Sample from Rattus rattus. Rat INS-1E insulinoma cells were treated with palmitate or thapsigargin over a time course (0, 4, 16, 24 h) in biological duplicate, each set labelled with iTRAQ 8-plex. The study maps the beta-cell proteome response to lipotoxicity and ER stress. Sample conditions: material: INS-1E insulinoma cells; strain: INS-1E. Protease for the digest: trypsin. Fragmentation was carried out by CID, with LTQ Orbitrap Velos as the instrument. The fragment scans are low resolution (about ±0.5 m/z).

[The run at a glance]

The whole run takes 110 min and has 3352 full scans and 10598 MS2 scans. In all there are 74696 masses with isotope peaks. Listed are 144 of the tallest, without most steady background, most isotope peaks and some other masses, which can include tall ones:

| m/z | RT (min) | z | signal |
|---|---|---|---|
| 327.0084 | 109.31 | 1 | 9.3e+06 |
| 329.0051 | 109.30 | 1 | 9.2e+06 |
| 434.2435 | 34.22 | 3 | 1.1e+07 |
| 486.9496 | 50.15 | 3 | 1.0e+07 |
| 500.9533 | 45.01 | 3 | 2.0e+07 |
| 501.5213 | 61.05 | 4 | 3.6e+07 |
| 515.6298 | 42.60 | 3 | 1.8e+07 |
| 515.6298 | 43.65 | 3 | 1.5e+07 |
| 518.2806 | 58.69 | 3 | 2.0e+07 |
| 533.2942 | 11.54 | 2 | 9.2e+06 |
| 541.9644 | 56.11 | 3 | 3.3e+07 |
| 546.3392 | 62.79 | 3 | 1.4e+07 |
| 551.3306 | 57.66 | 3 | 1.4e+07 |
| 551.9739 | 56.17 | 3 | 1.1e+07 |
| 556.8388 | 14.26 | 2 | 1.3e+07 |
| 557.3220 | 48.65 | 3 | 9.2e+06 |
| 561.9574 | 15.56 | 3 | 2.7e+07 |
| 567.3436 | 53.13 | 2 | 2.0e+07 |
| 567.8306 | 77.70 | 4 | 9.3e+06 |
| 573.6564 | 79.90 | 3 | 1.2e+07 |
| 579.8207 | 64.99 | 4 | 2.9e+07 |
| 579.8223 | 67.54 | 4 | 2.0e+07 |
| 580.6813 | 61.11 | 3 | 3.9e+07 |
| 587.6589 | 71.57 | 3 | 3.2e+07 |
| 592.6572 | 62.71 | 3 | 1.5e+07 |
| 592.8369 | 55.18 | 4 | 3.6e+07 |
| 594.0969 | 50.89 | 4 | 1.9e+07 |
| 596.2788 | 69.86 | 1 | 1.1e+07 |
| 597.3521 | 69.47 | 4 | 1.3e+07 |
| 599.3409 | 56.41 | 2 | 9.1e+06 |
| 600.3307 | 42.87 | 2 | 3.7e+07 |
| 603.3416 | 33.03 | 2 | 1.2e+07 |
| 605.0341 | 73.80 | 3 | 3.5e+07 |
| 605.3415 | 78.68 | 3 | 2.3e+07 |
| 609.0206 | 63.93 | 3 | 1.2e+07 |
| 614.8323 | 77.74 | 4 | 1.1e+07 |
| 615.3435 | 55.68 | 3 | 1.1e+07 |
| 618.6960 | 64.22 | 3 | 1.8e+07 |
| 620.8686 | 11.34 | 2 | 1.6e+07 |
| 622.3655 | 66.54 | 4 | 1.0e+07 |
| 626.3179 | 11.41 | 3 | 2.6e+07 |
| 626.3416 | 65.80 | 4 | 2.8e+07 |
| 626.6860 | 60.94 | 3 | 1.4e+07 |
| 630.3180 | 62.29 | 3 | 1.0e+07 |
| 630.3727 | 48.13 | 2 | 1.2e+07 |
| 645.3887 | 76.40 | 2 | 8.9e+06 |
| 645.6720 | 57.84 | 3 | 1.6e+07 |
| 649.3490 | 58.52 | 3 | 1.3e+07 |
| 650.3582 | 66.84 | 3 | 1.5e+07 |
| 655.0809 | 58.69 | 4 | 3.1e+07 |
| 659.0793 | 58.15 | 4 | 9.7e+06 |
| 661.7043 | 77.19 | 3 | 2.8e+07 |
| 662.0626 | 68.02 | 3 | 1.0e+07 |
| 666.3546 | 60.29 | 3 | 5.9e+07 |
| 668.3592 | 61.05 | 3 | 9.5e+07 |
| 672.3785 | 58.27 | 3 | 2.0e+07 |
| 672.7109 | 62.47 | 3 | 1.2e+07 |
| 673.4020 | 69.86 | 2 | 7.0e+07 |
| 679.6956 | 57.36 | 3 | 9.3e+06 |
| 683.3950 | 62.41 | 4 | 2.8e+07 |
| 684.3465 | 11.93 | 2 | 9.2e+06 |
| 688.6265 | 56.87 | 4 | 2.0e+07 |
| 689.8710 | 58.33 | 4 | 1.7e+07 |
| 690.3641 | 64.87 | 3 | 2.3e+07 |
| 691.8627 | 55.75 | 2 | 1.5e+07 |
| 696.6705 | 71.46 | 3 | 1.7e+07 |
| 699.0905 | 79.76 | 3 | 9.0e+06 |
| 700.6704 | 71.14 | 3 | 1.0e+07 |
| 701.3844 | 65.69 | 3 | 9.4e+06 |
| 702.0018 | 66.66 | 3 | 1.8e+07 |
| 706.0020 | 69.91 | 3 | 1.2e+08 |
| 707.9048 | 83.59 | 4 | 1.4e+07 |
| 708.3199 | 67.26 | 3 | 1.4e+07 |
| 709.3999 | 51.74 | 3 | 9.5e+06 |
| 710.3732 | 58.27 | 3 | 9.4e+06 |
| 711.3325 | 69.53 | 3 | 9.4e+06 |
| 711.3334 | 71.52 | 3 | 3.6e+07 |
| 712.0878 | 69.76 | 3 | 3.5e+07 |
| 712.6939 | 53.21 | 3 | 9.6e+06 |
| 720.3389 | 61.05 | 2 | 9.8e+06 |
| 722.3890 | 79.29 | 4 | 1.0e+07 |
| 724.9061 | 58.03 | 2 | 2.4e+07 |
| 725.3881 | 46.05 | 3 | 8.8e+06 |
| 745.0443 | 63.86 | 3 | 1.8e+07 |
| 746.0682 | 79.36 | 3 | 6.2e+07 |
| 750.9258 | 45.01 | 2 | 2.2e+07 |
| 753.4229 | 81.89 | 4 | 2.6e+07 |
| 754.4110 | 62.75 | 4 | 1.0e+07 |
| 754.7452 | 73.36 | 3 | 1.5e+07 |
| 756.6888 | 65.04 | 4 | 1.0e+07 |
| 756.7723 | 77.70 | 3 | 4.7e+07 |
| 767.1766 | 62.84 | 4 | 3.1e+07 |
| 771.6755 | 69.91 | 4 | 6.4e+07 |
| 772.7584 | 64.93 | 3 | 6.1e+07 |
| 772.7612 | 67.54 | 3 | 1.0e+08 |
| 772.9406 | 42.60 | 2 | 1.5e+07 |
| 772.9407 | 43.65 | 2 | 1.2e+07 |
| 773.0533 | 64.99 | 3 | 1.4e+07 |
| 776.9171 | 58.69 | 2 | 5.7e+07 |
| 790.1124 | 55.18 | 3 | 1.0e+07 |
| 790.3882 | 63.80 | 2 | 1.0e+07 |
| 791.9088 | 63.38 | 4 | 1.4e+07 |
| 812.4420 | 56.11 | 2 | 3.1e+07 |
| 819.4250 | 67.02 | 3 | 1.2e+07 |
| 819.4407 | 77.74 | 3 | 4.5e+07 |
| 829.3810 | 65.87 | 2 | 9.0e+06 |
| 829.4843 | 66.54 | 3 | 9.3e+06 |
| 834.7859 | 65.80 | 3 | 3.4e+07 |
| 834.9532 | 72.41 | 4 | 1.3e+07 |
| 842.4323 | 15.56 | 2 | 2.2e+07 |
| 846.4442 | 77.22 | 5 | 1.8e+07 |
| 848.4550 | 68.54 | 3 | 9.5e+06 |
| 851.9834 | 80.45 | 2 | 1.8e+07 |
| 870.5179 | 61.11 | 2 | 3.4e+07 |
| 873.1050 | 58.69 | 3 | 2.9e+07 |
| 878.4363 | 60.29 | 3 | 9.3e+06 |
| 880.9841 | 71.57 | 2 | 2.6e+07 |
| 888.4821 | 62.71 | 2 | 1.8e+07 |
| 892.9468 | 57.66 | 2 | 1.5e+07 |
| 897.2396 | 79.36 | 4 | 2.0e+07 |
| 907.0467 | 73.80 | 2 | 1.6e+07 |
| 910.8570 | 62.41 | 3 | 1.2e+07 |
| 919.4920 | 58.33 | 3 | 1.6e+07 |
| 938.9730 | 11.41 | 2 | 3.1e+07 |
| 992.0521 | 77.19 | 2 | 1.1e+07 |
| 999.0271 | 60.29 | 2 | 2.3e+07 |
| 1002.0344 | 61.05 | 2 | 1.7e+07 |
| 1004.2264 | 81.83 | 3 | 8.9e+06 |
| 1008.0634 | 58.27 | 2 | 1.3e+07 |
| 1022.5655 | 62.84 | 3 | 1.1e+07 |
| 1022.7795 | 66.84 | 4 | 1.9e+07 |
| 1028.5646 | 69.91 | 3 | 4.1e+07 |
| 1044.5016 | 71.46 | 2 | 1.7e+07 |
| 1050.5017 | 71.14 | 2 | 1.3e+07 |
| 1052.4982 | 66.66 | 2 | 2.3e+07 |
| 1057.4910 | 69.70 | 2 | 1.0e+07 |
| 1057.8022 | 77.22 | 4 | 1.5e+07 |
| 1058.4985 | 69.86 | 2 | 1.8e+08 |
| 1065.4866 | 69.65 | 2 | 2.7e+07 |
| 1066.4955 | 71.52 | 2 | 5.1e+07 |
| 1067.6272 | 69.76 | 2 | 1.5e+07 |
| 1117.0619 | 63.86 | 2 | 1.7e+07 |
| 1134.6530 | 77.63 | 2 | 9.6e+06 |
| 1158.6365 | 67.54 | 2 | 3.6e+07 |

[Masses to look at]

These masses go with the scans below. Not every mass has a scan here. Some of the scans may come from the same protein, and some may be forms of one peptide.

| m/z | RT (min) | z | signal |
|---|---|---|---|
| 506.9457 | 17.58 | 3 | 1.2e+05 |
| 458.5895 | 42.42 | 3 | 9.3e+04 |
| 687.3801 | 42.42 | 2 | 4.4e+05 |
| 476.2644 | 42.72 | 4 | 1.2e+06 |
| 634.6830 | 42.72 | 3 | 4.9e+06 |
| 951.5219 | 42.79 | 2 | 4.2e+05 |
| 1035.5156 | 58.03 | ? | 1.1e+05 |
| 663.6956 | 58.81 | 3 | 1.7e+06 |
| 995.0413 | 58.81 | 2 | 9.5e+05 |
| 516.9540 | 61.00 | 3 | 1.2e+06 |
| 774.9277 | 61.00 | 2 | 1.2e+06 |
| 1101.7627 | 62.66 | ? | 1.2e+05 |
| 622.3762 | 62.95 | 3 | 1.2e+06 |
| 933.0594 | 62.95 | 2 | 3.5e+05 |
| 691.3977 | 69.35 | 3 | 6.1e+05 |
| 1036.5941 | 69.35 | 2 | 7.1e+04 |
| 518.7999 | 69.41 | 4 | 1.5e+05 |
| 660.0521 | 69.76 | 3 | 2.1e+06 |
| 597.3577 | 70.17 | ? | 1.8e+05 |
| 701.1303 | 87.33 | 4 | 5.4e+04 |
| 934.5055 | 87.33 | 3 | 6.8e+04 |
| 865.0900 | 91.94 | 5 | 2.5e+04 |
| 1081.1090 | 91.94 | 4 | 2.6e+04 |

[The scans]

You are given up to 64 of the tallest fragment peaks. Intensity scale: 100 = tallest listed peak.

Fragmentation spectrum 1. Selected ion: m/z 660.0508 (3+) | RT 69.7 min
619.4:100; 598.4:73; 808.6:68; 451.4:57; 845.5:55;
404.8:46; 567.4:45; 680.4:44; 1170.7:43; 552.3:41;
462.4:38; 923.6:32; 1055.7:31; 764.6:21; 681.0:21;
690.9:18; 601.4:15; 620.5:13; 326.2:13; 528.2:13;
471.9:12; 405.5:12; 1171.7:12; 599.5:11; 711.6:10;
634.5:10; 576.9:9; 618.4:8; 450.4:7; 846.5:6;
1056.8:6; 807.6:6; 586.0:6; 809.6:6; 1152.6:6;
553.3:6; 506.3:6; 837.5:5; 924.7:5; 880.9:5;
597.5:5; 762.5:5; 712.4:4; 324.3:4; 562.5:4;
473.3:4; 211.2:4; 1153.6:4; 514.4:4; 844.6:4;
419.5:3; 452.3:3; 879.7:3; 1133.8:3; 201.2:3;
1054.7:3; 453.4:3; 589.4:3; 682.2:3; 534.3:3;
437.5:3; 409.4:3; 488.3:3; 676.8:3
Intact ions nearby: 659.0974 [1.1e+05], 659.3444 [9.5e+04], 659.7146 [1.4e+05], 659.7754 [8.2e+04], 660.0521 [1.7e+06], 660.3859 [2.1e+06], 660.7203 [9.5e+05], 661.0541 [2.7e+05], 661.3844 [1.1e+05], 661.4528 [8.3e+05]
Fragment annotation: [(451.4, "y1 +K[+304.2054]"), (598.4, "y2 +F"), (711.6, "y3 +L"), (808.6, "y4 +P"), (404.8, "y4 2+"), (923.6, "y5 +D"), (462.4, "y5 2+"), (1133.8, "y7 +PI"), (567.4, "y7 2+"), (680.4, "y9 2+ +PE"), (506.3, "b2 +[+304.2054]-NS"), (619.4, "b3 +I"), (845.5, "b5 +PE"), (471.9, "b6 2+ +P"), (1055.7, "b7 +I"), (528.2, "b7 2+"), (1170.7, "b8 +D"), (586.0, "b8 2+"), (634.5, "b9 2+ +P"), (690.9, "b10 2+ +L"), (764.6, "b11 2+ +F"), (488.3, "b2-H2O"), (601.4, "b3-H2O"), (1152.6, "b8-H2O"), (576.9, "b8-H2O 2+"), (452.3, "y1 isotope"), (599.5, "y2 isotope"), (620.5, "b3 isotope"), (712.4, "y3 isotope"), (809.6, "y4 isotope"), (846.5, "b5 isotope"), (924.7, "y5 isotope"), (1056.8, "b7 isotope"), (1171.7, "b8 isotope")]
Potential peptides:
1. [+304.2054]-NSIPEPIDPLFK[+304.2054] [99%]

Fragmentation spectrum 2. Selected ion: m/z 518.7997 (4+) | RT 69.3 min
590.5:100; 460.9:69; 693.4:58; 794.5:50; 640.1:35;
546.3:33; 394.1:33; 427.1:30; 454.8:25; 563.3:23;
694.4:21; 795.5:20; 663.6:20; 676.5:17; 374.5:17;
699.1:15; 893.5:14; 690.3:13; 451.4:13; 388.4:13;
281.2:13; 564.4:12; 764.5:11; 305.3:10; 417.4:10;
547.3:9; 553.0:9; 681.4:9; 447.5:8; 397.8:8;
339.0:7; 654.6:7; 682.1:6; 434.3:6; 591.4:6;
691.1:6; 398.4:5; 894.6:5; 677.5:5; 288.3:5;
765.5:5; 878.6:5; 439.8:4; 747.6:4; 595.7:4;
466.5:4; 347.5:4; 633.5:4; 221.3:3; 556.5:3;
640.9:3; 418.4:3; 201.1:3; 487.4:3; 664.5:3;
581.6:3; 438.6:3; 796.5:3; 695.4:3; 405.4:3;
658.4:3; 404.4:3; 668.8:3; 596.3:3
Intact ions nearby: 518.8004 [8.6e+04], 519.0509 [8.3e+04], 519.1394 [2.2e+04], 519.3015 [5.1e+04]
Fragment annotation: [(288.3, "y2 +LR"), (417.4, "y3 +E"), (546.3, "y4 +E"), (693.4, "y5 +F"), (794.5, "y6 +T"), (397.8, "y6 2+"), (893.5, "y7 +V"), (447.5, "y7 2+"), (663.6, "y8 2+ +K[+304.2054]"), (699.1, "y9 2+ +A"), (434.3, "b1 +[+304.2054]-E"), (563.3, "b2 +E"), (676.5, "b3 +I"), (374.5, "b4 2+ +A"), (590.5, "b5 2+ +K[+304.2054]"), (640.1, "b6 2+ +V"), (658.4, "b3-H2O"), (418.4, "y3 isotope"), (547.3, "y4 isotope"), (564.4, "b2 isotope"), (677.5, "b3 isotope"), (694.4, "y5 isotope"), (795.5, "y6 isotope"), (894.6, "y7 isotope")]
Potential peptides:
1. [+304.2054]-EEIAK[+304.2054]VTFEELR [99%]

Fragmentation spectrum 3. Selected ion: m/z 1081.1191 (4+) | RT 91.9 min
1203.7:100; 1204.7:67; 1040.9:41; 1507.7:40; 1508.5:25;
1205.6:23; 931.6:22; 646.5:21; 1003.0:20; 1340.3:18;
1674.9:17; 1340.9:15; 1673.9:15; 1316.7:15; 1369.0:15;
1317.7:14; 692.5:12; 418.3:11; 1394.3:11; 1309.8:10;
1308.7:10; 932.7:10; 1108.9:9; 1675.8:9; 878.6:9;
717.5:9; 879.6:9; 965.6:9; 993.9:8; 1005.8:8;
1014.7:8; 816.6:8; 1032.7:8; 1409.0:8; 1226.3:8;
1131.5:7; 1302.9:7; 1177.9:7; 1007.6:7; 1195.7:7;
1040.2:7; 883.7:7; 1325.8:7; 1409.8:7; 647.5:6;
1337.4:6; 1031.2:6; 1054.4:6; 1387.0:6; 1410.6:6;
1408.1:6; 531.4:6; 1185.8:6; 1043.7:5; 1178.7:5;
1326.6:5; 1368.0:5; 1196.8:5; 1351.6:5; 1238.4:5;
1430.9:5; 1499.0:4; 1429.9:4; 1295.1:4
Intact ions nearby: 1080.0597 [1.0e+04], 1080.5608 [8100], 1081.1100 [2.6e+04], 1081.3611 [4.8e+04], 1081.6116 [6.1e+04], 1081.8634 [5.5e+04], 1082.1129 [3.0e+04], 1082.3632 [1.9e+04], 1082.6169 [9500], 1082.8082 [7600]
Fragment annotation: [(692.5, "y6"), (878.6, "y8 +SV"), (1007.6, "y9 +E"), (1203.7, "y11 +PV"), (1316.7, "y12 +L"), (1429.9, "y13 +L"), (1673.9, "y15 +PF"), (1507.7, "y24 2+"), (1226.3, "y30 3+"), (418.3, "b1 +[+304.2054]-L"), (531.4, "b2 +L"), (646.5, "b3 +D"), (717.5, "b4 +A"), (816.6, "b5 +V"), (931.6, "b6 +D"), (1032.7, "b7 +T"), (1195.7, "b8 +Y"), (1308.7, "b9 +I"), (1108.9, "b17 2+"), (1003.0, "b21 3+"), (1014.7, "b7-H2O"), (647.5, "b3 isotope"), (932.7, "b6 isotope"), (1196.8, "b8 isotope"), (1204.7, "y11 isotope"), (1317.7, "y12 isotope"), (1430.9, "y13 isotope")]
Potential peptides:
1. [+304.2054]-LLDAVDTYIPVPTRDLEK[+304.2054]PFLLPVESVYSIPGR [90%]

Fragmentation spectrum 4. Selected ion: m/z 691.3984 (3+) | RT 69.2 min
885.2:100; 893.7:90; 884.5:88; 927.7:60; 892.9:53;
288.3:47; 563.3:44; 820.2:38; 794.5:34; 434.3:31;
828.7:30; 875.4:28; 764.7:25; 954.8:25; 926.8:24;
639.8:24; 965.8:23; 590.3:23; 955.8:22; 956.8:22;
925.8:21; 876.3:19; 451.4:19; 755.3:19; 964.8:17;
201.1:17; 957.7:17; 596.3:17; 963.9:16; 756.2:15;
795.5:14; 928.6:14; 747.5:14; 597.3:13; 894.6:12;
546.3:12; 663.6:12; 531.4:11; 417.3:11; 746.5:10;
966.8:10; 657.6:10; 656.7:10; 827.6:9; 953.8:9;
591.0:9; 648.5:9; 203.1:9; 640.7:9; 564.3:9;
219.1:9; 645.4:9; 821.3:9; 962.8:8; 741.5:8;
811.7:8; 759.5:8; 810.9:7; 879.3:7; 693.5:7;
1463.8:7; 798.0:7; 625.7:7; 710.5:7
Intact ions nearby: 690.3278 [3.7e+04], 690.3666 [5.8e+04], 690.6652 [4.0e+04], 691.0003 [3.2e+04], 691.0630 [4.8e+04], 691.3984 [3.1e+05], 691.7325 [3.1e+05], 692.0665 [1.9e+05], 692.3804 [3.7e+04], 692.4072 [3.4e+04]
Same neutral mass as scan 2, in a different charge state and at about the same time. The peaks in common include that scan's b2, b6 2+, y2, y3, y4, y5, y6 and y8 2+.
Fragment annotation: [(288.3, "y2 +LR"), (417.3, "y3 +E"), (546.3, "y4 +E"), (693.5, "y5 +F"), (794.5, "y6 +T"), (663.6, "y8 2+ +K[+304.2054]V"), (820.2, "y11 2+ +EIA"), (434.3, "b1 +[+304.2054]-E"), (563.3, "b2 +E"), (747.5, "b4 +IA"), (639.8, "b6 2+ +K[+304.2054]V"), (828.7, "b9 2+ +TFE"), (892.9, "b10 2+ +E"), (746.5, "y10-H2O 2+"), (810.9, "y11-H2O 2+"), (648.5, "a3"), (564.3, "b2 isotope"), (795.5, "y6 isotope")]
Potential peptides:
1. [+304.2054]-EEIAK[+304.2054]VTFEELR [99%]

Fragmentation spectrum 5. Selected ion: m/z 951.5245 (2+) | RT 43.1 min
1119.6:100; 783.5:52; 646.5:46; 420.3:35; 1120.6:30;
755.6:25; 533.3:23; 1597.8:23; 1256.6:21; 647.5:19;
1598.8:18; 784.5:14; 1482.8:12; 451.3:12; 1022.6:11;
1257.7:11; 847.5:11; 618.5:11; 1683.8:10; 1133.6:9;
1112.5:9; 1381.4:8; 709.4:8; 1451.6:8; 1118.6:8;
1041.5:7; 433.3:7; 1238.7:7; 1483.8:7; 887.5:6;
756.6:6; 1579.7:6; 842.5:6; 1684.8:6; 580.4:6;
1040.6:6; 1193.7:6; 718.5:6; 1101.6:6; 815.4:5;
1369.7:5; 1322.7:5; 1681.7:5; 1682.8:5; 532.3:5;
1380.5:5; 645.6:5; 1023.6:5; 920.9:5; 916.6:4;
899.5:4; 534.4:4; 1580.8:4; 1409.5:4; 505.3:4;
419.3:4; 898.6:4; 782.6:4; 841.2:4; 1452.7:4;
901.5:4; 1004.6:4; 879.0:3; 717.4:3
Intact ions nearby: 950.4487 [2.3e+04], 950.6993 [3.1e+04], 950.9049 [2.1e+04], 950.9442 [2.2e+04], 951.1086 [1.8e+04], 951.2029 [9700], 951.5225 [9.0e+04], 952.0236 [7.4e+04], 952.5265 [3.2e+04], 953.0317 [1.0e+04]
Fragment annotation: [(451.3, "y1 +K[+304.2054]"), (580.4, "y2 +E"), (709.4, "y3 +E"), (1022.6, "y6 +SPE"), (1119.6, "y7 +P"), (1256.6, "y8 +H"), (1369.7, "y9 +L"), (1482.8, "y10 +L"), (420.3, "b1 +[+304.2054]-D"), (533.3, "b2 +L"), (646.5, "b3 +L"), (783.5, "b4 +H"), (1193.7, "b8"), (1322.7, "b9 +E"), (1451.6, "b10 +E"), (433.3, "y1-H2O"), (1004.6, "y6-H2O"), (1101.6, "y7-H2O"), (1238.7, "y8-H2O"), (505.3, "a2"), (618.5, "a3"), (755.6, "a4"), (534.4, "b2 isotope"), (647.5, "b3 isotope"), (784.5, "b4 isotope"), (1023.6, "y6 isotope"), (1120.6, "y7 isotope"), (1257.7, "y8 isotope"), (1452.7, "b10 isotope"), (1483.8, "y10 isotope")]
Potential peptides:
1. [+304.2054]-DLLHPSPEEEK[+304.2054] [99%]

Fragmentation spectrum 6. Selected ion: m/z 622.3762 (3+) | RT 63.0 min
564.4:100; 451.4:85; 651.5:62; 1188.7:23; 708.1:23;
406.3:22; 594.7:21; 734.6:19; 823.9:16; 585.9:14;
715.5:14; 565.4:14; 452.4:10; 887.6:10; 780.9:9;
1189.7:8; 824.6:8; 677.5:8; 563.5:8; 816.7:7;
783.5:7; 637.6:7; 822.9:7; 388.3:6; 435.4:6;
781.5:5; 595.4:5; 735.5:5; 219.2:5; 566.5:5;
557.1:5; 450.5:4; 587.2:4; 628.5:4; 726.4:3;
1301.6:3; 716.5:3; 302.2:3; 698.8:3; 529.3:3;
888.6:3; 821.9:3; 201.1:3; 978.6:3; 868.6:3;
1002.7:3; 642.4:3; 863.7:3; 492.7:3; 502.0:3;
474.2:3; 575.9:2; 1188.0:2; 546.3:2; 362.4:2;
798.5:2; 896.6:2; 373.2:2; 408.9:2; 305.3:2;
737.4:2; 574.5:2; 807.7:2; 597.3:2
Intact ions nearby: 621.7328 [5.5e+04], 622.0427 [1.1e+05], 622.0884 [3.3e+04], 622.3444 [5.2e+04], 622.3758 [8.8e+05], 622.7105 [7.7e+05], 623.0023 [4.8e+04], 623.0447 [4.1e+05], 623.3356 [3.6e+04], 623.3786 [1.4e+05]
Fragment annotation: [(451.4, "y1 +K[+304.2054]"), (564.4, "y2 +L"), (677.5, "y3 +I"), (734.6, "y4 +G"), (863.7, "y5 +E"), (978.6, "y6 +D"), (575.9, "y8 2+ +TA"), (406.3, "b1 +[+304.2054]-T"), (715.5, "b4 +PVL"), (816.7, "b5 +T"), (887.6, "b6 +A"), (1002.7, "b7 +D"), (502.0, "b7 2+"), (1188.7, "b9 +EG"), (594.7, "b9 2+"), (651.5, "b10 2+ +I"), (708.1, "b11 2+ +L"), (435.4, "b6-H2O 2+"), (585.9, "b9-H2O 2+"), (574.5, "a3"), (452.4, "y1 isotope"), (565.4, "y2 isotope"), (735.5, "y4 isotope"), (888.6, "b6 isotope"), (1189.7, "b9 isotope")]
Potential peptides:
1. [+304.2054]-TPVLTADEGILK[+304.2054] [99%]

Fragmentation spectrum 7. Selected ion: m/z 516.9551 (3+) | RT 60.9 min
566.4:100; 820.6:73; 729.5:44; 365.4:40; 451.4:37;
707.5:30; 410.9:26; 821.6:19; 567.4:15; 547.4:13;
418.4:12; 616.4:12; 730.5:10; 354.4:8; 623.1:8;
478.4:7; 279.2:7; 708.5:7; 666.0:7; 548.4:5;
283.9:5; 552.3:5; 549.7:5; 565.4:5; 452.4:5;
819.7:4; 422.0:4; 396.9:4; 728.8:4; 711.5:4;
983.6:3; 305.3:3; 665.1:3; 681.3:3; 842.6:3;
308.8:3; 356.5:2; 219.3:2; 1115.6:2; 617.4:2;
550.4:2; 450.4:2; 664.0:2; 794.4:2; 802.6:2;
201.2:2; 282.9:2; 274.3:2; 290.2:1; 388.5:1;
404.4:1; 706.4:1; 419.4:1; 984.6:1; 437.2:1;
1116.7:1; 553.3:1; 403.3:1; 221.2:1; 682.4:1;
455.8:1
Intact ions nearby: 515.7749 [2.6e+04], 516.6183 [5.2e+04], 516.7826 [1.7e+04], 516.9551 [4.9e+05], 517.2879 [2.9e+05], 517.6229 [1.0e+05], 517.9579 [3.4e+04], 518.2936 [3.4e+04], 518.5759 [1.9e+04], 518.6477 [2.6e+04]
Fragment annotation: [(451.4, "y1 +K[+304.2054]"), (566.4, "y2 +D"), (283.9, "y2 2+"), (729.5, "y3 +Y"), (365.4, "y3 2+"), (842.6, "y4 +L"), (422.0, "y4 2+"), (418.4, "b1 +[+304.2054]-L"), (547.4, "b2 +E"), (707.5, "b3 +C[+57.0215]"), (820.6, "b4 +L"), (410.9, "b4 2+"), (983.6, "b5 +Y"), (711.5, "y3-H2O"), (419.4, "b1 isotope"), (452.4, "y1 isotope"), (567.4, "y2 isotope"), (708.5, "b3 isotope"), (730.5, "y3 isotope"), (821.6, "b4 isotope")]
Potential peptides:
1. [+304.2054]-LEC[+57.0215]LYDK[+304.2054] [99%]

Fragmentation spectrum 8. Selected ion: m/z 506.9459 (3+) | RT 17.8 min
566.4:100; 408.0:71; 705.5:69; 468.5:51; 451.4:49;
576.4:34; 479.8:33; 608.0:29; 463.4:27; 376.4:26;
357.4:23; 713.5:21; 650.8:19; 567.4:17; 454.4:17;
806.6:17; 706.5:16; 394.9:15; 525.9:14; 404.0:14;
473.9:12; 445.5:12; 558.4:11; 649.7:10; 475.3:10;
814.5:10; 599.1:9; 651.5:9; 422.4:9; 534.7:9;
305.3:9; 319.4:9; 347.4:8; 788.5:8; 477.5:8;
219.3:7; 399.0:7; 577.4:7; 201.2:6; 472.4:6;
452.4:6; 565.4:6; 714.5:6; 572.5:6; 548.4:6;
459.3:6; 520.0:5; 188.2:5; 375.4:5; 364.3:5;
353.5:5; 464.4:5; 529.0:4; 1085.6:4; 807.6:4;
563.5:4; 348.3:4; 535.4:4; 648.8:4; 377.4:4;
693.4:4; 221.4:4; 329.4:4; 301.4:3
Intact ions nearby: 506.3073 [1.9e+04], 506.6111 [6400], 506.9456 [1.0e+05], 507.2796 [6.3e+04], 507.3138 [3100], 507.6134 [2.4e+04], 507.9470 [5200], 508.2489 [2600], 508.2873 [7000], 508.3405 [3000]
Fragment annotation: [(451.4, "y1 +K[+304.2054]"), (566.4, "y2 +D"), (713.5, "y3 +M[+15.9949]"), (357.4, "y3 2+"), (814.5, "y4 +T"), (408.0, "y4 2+"), (472.4, "y5 2+ +E"), (529.0, "y6 2+ +L"), (572.5, "y7 2+ +S"), (376.4, "b1 +[+304.2054]-A"), (463.4, "b2 +S"), (576.4, "b3 +L"), (705.5, "b4 +E"), (353.5, "b4 2+"), (806.6, "b5 +T"), (404.0, "b5 2+"), (477.5, "b6 2+ +M[+15.9949]"), (534.7, "b7 2+ +D"), (520.0, "y6-H2O 2+"), (563.5, "y7-H2O 2+"), (445.5, "b2-H2O"), (558.4, "b3-H2O"), (788.5, "b5-H2O"), (394.9, "b5-H2O 2+"), (468.5, "b6-H2O 2+"), (525.9, "b7-H2O 2+"), (377.4, "b1 isotope"), (452.4, "y1 isotope"), (464.4, "b2 isotope"), (567.4, "y2 isotope"), (577.4, "b3 isotope"), (706.5, "b4 isotope"), (714.5, "y3 isotope"), (807.6, "b5 isotope")]
Potential peptides:
1. [+304.2054]-ASLETM[+15.9949]DK[+304.2054] [99%]

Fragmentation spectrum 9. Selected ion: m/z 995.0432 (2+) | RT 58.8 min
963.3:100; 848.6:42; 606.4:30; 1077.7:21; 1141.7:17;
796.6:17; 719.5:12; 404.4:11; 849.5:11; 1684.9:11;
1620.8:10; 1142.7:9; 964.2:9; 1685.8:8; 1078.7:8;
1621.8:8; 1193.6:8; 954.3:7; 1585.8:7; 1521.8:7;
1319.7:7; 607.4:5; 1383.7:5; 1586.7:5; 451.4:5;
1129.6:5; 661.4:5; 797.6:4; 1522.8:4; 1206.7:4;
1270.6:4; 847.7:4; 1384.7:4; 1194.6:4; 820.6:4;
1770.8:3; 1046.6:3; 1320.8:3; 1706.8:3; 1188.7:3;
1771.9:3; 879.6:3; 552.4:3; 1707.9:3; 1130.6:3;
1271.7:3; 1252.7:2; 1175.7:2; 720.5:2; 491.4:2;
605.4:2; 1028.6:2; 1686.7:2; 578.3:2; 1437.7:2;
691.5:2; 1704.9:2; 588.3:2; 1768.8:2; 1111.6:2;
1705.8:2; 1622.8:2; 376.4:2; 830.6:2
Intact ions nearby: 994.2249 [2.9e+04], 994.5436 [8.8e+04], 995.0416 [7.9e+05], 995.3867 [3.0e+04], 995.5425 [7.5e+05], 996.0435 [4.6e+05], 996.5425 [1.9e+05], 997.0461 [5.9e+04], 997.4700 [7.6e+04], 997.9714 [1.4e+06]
Fragment annotation: [(451.4, "y1 +K[+304.2054]"), (552.4, "y2 +T"), (796.6, "y4 +PF"), (1141.7, "y7 +PTM[+15.9949]"), (1270.6, "y8 +E"), (1383.7, "y9 +I"), (1585.8, "y11 +SD"), (404.4, "b1 +[+304.2054]-V"), (491.4, "b2 +S"), (606.4, "b3 +D"), (719.5, "b4 +I"), (848.6, "b5 +E"), (1046.6, "b7 +PT"), (1193.6, "b8 +M[+15.9949]"), (1252.7, "y8-H2O"), (830.6, "b5-H2O"), (1028.6, "b7-H2O"), (1175.7, "b8-H2O"), (1521.8, "b11-NH3"), (376.4, "a1"), (578.3, "a3"), (691.5, "a4"), (820.6, "a5"), (607.4, "b3 isotope"), (720.5, "b4 isotope"), (797.6, "y4 isotope"), (849.5, "b5 isotope"), (1142.7, "y7 isotope"), (1194.6, "b8 isotope"), (1271.7, "y8 isotope"), (1384.7, "y9 isotope"), (1522.8, "b11-NH3 isotope"), (1586.7, "y11 isotope")]
Potential peptides:
1. [+304.2054]-VSDIEPTM[+15.9949]PFTK[+304.2054] [99%]

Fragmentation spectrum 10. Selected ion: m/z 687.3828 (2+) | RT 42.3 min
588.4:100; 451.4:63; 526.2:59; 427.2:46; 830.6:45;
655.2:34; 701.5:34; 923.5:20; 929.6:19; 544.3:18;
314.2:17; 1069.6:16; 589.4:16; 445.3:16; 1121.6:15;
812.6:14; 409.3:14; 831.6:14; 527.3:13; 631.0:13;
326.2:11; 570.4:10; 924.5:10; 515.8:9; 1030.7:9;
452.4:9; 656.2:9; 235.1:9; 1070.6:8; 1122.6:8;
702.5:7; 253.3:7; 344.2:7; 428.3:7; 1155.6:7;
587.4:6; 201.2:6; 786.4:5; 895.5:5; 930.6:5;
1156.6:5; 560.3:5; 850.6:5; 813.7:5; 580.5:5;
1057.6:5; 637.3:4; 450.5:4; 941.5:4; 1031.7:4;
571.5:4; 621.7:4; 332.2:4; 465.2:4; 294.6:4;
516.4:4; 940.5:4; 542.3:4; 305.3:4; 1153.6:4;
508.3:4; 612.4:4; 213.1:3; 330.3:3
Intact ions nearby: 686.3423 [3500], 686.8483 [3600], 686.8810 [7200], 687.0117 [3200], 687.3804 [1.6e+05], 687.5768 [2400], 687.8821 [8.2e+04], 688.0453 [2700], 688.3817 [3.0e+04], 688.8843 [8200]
Fragment annotation: [(451.4, "y1 +K[+304.2054]"), (588.4, "y2 +H"), (701.5, "y3 +L"), (830.6, "y4 +E"), (929.6, "y5 +V"), (1030.7, "y6 +T"), (515.8, "y6 2+"), (580.5, "y7 2+ +E"), (631.0, "y8 2+ +T"), (344.2, "b3 +[+42.0106]-ATE"), (445.3, "b4 +T"), (544.3, "b5 +V"), (786.4, "b7 +EL"), (923.5, "b8 +H"), (570.4, "y2-H2O"), (812.6, "y4-H2O"), (326.2, "b3-H2O"), (427.2, "b4-H2O"), (526.2, "b5-H2O"), (895.5, "a8"), (452.4, "y1 isotope"), (527.3, "b5-H2O isotope"), (589.4, "y2 isotope"), (702.5, "y3 isotope"), (813.7, "y4-H2O isotope"), (831.6, "y4 isotope"), (924.5, "b8 isotope"), (930.6, "y5 isotope"), (1031.7, "y6 isotope")]
Potential peptides:
1. [+42.0106]-ATETVELHK[+304.2054] [99%]

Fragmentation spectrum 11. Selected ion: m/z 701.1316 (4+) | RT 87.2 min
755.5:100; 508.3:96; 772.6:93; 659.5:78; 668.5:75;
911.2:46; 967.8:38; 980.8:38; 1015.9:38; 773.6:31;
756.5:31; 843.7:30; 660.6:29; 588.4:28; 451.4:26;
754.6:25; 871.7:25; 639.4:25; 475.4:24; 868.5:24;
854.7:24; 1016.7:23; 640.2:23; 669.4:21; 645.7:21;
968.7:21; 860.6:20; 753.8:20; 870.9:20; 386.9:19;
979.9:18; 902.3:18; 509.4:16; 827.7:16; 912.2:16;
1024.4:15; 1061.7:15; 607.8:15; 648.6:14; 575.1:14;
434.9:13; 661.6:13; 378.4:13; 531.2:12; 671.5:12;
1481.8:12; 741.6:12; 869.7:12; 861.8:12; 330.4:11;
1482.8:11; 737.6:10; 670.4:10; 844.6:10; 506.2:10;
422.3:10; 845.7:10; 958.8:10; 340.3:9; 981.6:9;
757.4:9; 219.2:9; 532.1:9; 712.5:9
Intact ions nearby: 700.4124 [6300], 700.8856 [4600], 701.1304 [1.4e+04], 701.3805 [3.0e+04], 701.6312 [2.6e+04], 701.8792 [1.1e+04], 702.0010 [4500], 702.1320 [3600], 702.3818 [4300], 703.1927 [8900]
Fragment annotation: [(451.4, "y1 +K[+304.2054]"), (508.3, "y2 +G"), (668.5, "y3 +C[+57.0215]"), (755.5, "y4 +S"), (378.4, "y4 2+"), (868.5, "y5 +L"), (434.9, "y5 2+"), (981.6, "y6 +L"), (827.7, "y12 2+"), (870.9, "y13 2+ +S"), (979.9, "y14 2+ +W[+31.9898]"), (1015.9, "y15 2+ +A"), (475.4, "b2 +[+304.2054]-GI"), (588.4, "b3 +L"), (659.5, "b4 +A"), (772.6, "b5 +I"), (386.9, "b5 2+"), (843.7, "b6 +A"), (1061.7, "b7 +W[+31.9898]"), (648.6, "b9 2+ +SM[+15.9949]"), (1481.8, "b11 +AD"), (741.6, "b11 2+"), (854.7, "b13 2+ +PE"), (911.2, "b14 2+ +L"), (967.8, "b15 2+ +L"), (1024.4, "b16 2+ +L"), (754.6, "b5-H2O"), (958.8, "b15-H2O 2+"), (509.4, "y2 isotope"), (660.6, "b4 isotope"), (669.4, "y3 isotope"), (756.5, "y4 isotope"), (773.6, "b5 isotope"), (844.6, "b6 isotope"), (869.7, "y5 isotope"), (1482.8, "b11 isotope")]
Potential peptides:
1. [+304.2054]-GILAIAW[+31.9898]SM[+15.9949]ADPELLLSC[+57.0215]GK[+304.2054] [90%]

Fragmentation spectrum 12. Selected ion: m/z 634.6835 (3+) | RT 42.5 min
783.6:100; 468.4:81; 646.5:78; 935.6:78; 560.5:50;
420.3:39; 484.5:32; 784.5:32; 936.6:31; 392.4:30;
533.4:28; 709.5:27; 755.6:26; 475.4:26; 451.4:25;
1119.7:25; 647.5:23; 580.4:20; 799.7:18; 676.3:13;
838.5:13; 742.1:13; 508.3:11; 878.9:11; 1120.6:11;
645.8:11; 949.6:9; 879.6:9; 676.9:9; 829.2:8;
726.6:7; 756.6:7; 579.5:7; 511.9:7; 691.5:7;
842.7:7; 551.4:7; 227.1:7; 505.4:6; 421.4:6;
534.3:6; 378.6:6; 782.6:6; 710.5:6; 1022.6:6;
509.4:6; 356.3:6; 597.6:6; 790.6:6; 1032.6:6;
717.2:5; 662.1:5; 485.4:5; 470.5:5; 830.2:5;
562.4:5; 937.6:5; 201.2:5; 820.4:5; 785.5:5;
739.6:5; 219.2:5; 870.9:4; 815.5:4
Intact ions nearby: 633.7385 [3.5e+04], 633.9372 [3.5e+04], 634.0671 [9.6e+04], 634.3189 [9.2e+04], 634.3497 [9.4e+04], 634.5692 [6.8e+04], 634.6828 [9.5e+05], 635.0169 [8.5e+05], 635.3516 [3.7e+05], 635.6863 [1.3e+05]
The same neutral mass as scan 5, at another charge. Recurring here: that scan's b2, b3, b4, y1, y2, y3, y6 and y7.
Fragment annotation: [(451.4, "y1 +K[+304.2054]"), (580.4, "y2 +E"), (709.5, "y3 +E"), (838.5, "y4 +E"), (935.6, "y5 +P"), (468.4, "y5 2+"), (1022.6, "y6 +S"), (511.9, "y6 2+"), (1119.7, "y7 +P"), (560.5, "y7 2+"), (742.1, "y10 2+ +LLH"), (420.3, "b1 +[+304.2054]-D"), (533.4, "b2 +L"), (646.5, "b3 +L"), (783.6, "b4 +H"), (484.5, "b6 2+ +PS"), (597.6, "b8 2+ +PE"), (662.1, "b9 2+ +E"), (726.6, "b10 2+ +E"), (562.4, "y2-H2O"), (691.5, "y3-H2O"), (820.4, "y4-H2O"), (949.6, "b6-H2O"), (475.4, "b6-H2O 2+"), (505.4, "a2"), (755.6, "a4"), (392.4, "b4 2+ or a1"), (421.4, "b1 isotope"), (534.3, "b2 isotope"), (647.5, "b3 isotope"), (710.5, "y3 isotope"), (784.5, "b4 isotope"), (936.6, "y5 isotope"), (1120.6, "y7 isotope")]
Potential peptides:
1. [+304.2054]-DLLHPSPEEEK[+304.2054] [99%]

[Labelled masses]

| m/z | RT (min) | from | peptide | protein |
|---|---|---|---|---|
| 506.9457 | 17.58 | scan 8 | [+304.2054]-ASLETM[+15.9949]DK[+304.2054] | Faah |
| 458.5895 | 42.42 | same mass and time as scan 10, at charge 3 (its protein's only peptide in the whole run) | [+42.0106]-ATETVELHK[+304.2054] | Sarnp (rests on one peptide) |
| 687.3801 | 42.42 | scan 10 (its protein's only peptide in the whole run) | [+42.0106]-ATETVELHK[+304.2054] | Sarnp (rests on one peptide) |
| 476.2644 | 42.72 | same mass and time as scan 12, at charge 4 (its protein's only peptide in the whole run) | [+304.2054]-DLLHPSPEEEK[+304.2054] | Rps27 (rests on one peptide) |
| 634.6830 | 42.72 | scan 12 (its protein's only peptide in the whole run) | [+304.2054]-DLLHPSPEEEK[+304.2054] | Rps27 (rests on one peptide) |
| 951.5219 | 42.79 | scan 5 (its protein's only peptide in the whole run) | [+304.2054]-DLLHPSPEEEK[+304.2054] | Rps27 (rests on one peptide) |
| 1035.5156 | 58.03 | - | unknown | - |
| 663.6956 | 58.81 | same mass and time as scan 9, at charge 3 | [+304.2054]-VSDIEPTM[+15.9949]PFTK[+304.2054] | Pitrm1 |
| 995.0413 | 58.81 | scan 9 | [+304.2054]-VSDIEPTM[+15.9949]PFTK[+304.2054] | Pitrm1 |
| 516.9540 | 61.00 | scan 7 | [+304.2054]-LEC[+57.0215]LYDK[+304.2054] | Sec31a |
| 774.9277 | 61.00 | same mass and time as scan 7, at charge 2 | [+304.2054]-LEC[+57.0215]LYDK[+304.2054] | Sec31a |
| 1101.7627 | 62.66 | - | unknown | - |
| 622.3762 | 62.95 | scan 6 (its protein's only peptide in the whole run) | [+304.2054]-TPVLTADEGILK[+304.2054] | Tep1 (rests on one peptide) |
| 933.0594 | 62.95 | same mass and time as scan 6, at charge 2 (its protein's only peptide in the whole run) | [+304.2054]-TPVLTADEGILK[+304.2054] | Tep1 (rests on one peptide) |
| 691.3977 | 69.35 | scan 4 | [+304.2054]-EEIAK[+304.2054]VTFEELR | Aacs |
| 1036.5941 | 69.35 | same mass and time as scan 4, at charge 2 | [+304.2054]-EEIAK[+304.2054]VTFEELR | Aacs |
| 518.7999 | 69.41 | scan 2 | [+304.2054]-EEIAK[+304.2054]VTFEELR | Aacs |
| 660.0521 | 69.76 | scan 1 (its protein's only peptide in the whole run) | [+304.2054]-NSIPEPIDPLFK[+304.2054] | Ranbp2 (rests on one peptide) |
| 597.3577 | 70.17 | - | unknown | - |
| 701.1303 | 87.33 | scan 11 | [+304.2054]-GILAIAW[+31.9898]SM[+15.9949]ADPELLLSC[+57.0215]GK[+304.2054] | Sec31a |
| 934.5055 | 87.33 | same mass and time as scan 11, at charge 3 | [+304.2054]-GILAIAW[+31.9898]SM[+15.9949]ADPELLLSC[+57.0215]GK[+304.2054] | Sec31a |
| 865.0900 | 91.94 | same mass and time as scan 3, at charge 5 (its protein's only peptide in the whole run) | [+304.2054]-LLDAVDTYIPVPTRDLEK[+304.2054]PFLLPVESVYSIPGR | Tufm (rests on one peptide) |
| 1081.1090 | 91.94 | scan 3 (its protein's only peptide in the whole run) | [+304.2054]-LLDAVDTYIPVPTRDLEK[+304.2054]PFLLPVESVYSIPGR | Tufm (rests on one peptide) |

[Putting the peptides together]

- Scans 7 and 11: 2 peptides of Protein transport protein Sec31A (Sec31a, Q9Z2Q1, Rattus norvegicus). These scans cover residues 262-281 and 1179-1185 of its 1249 residues.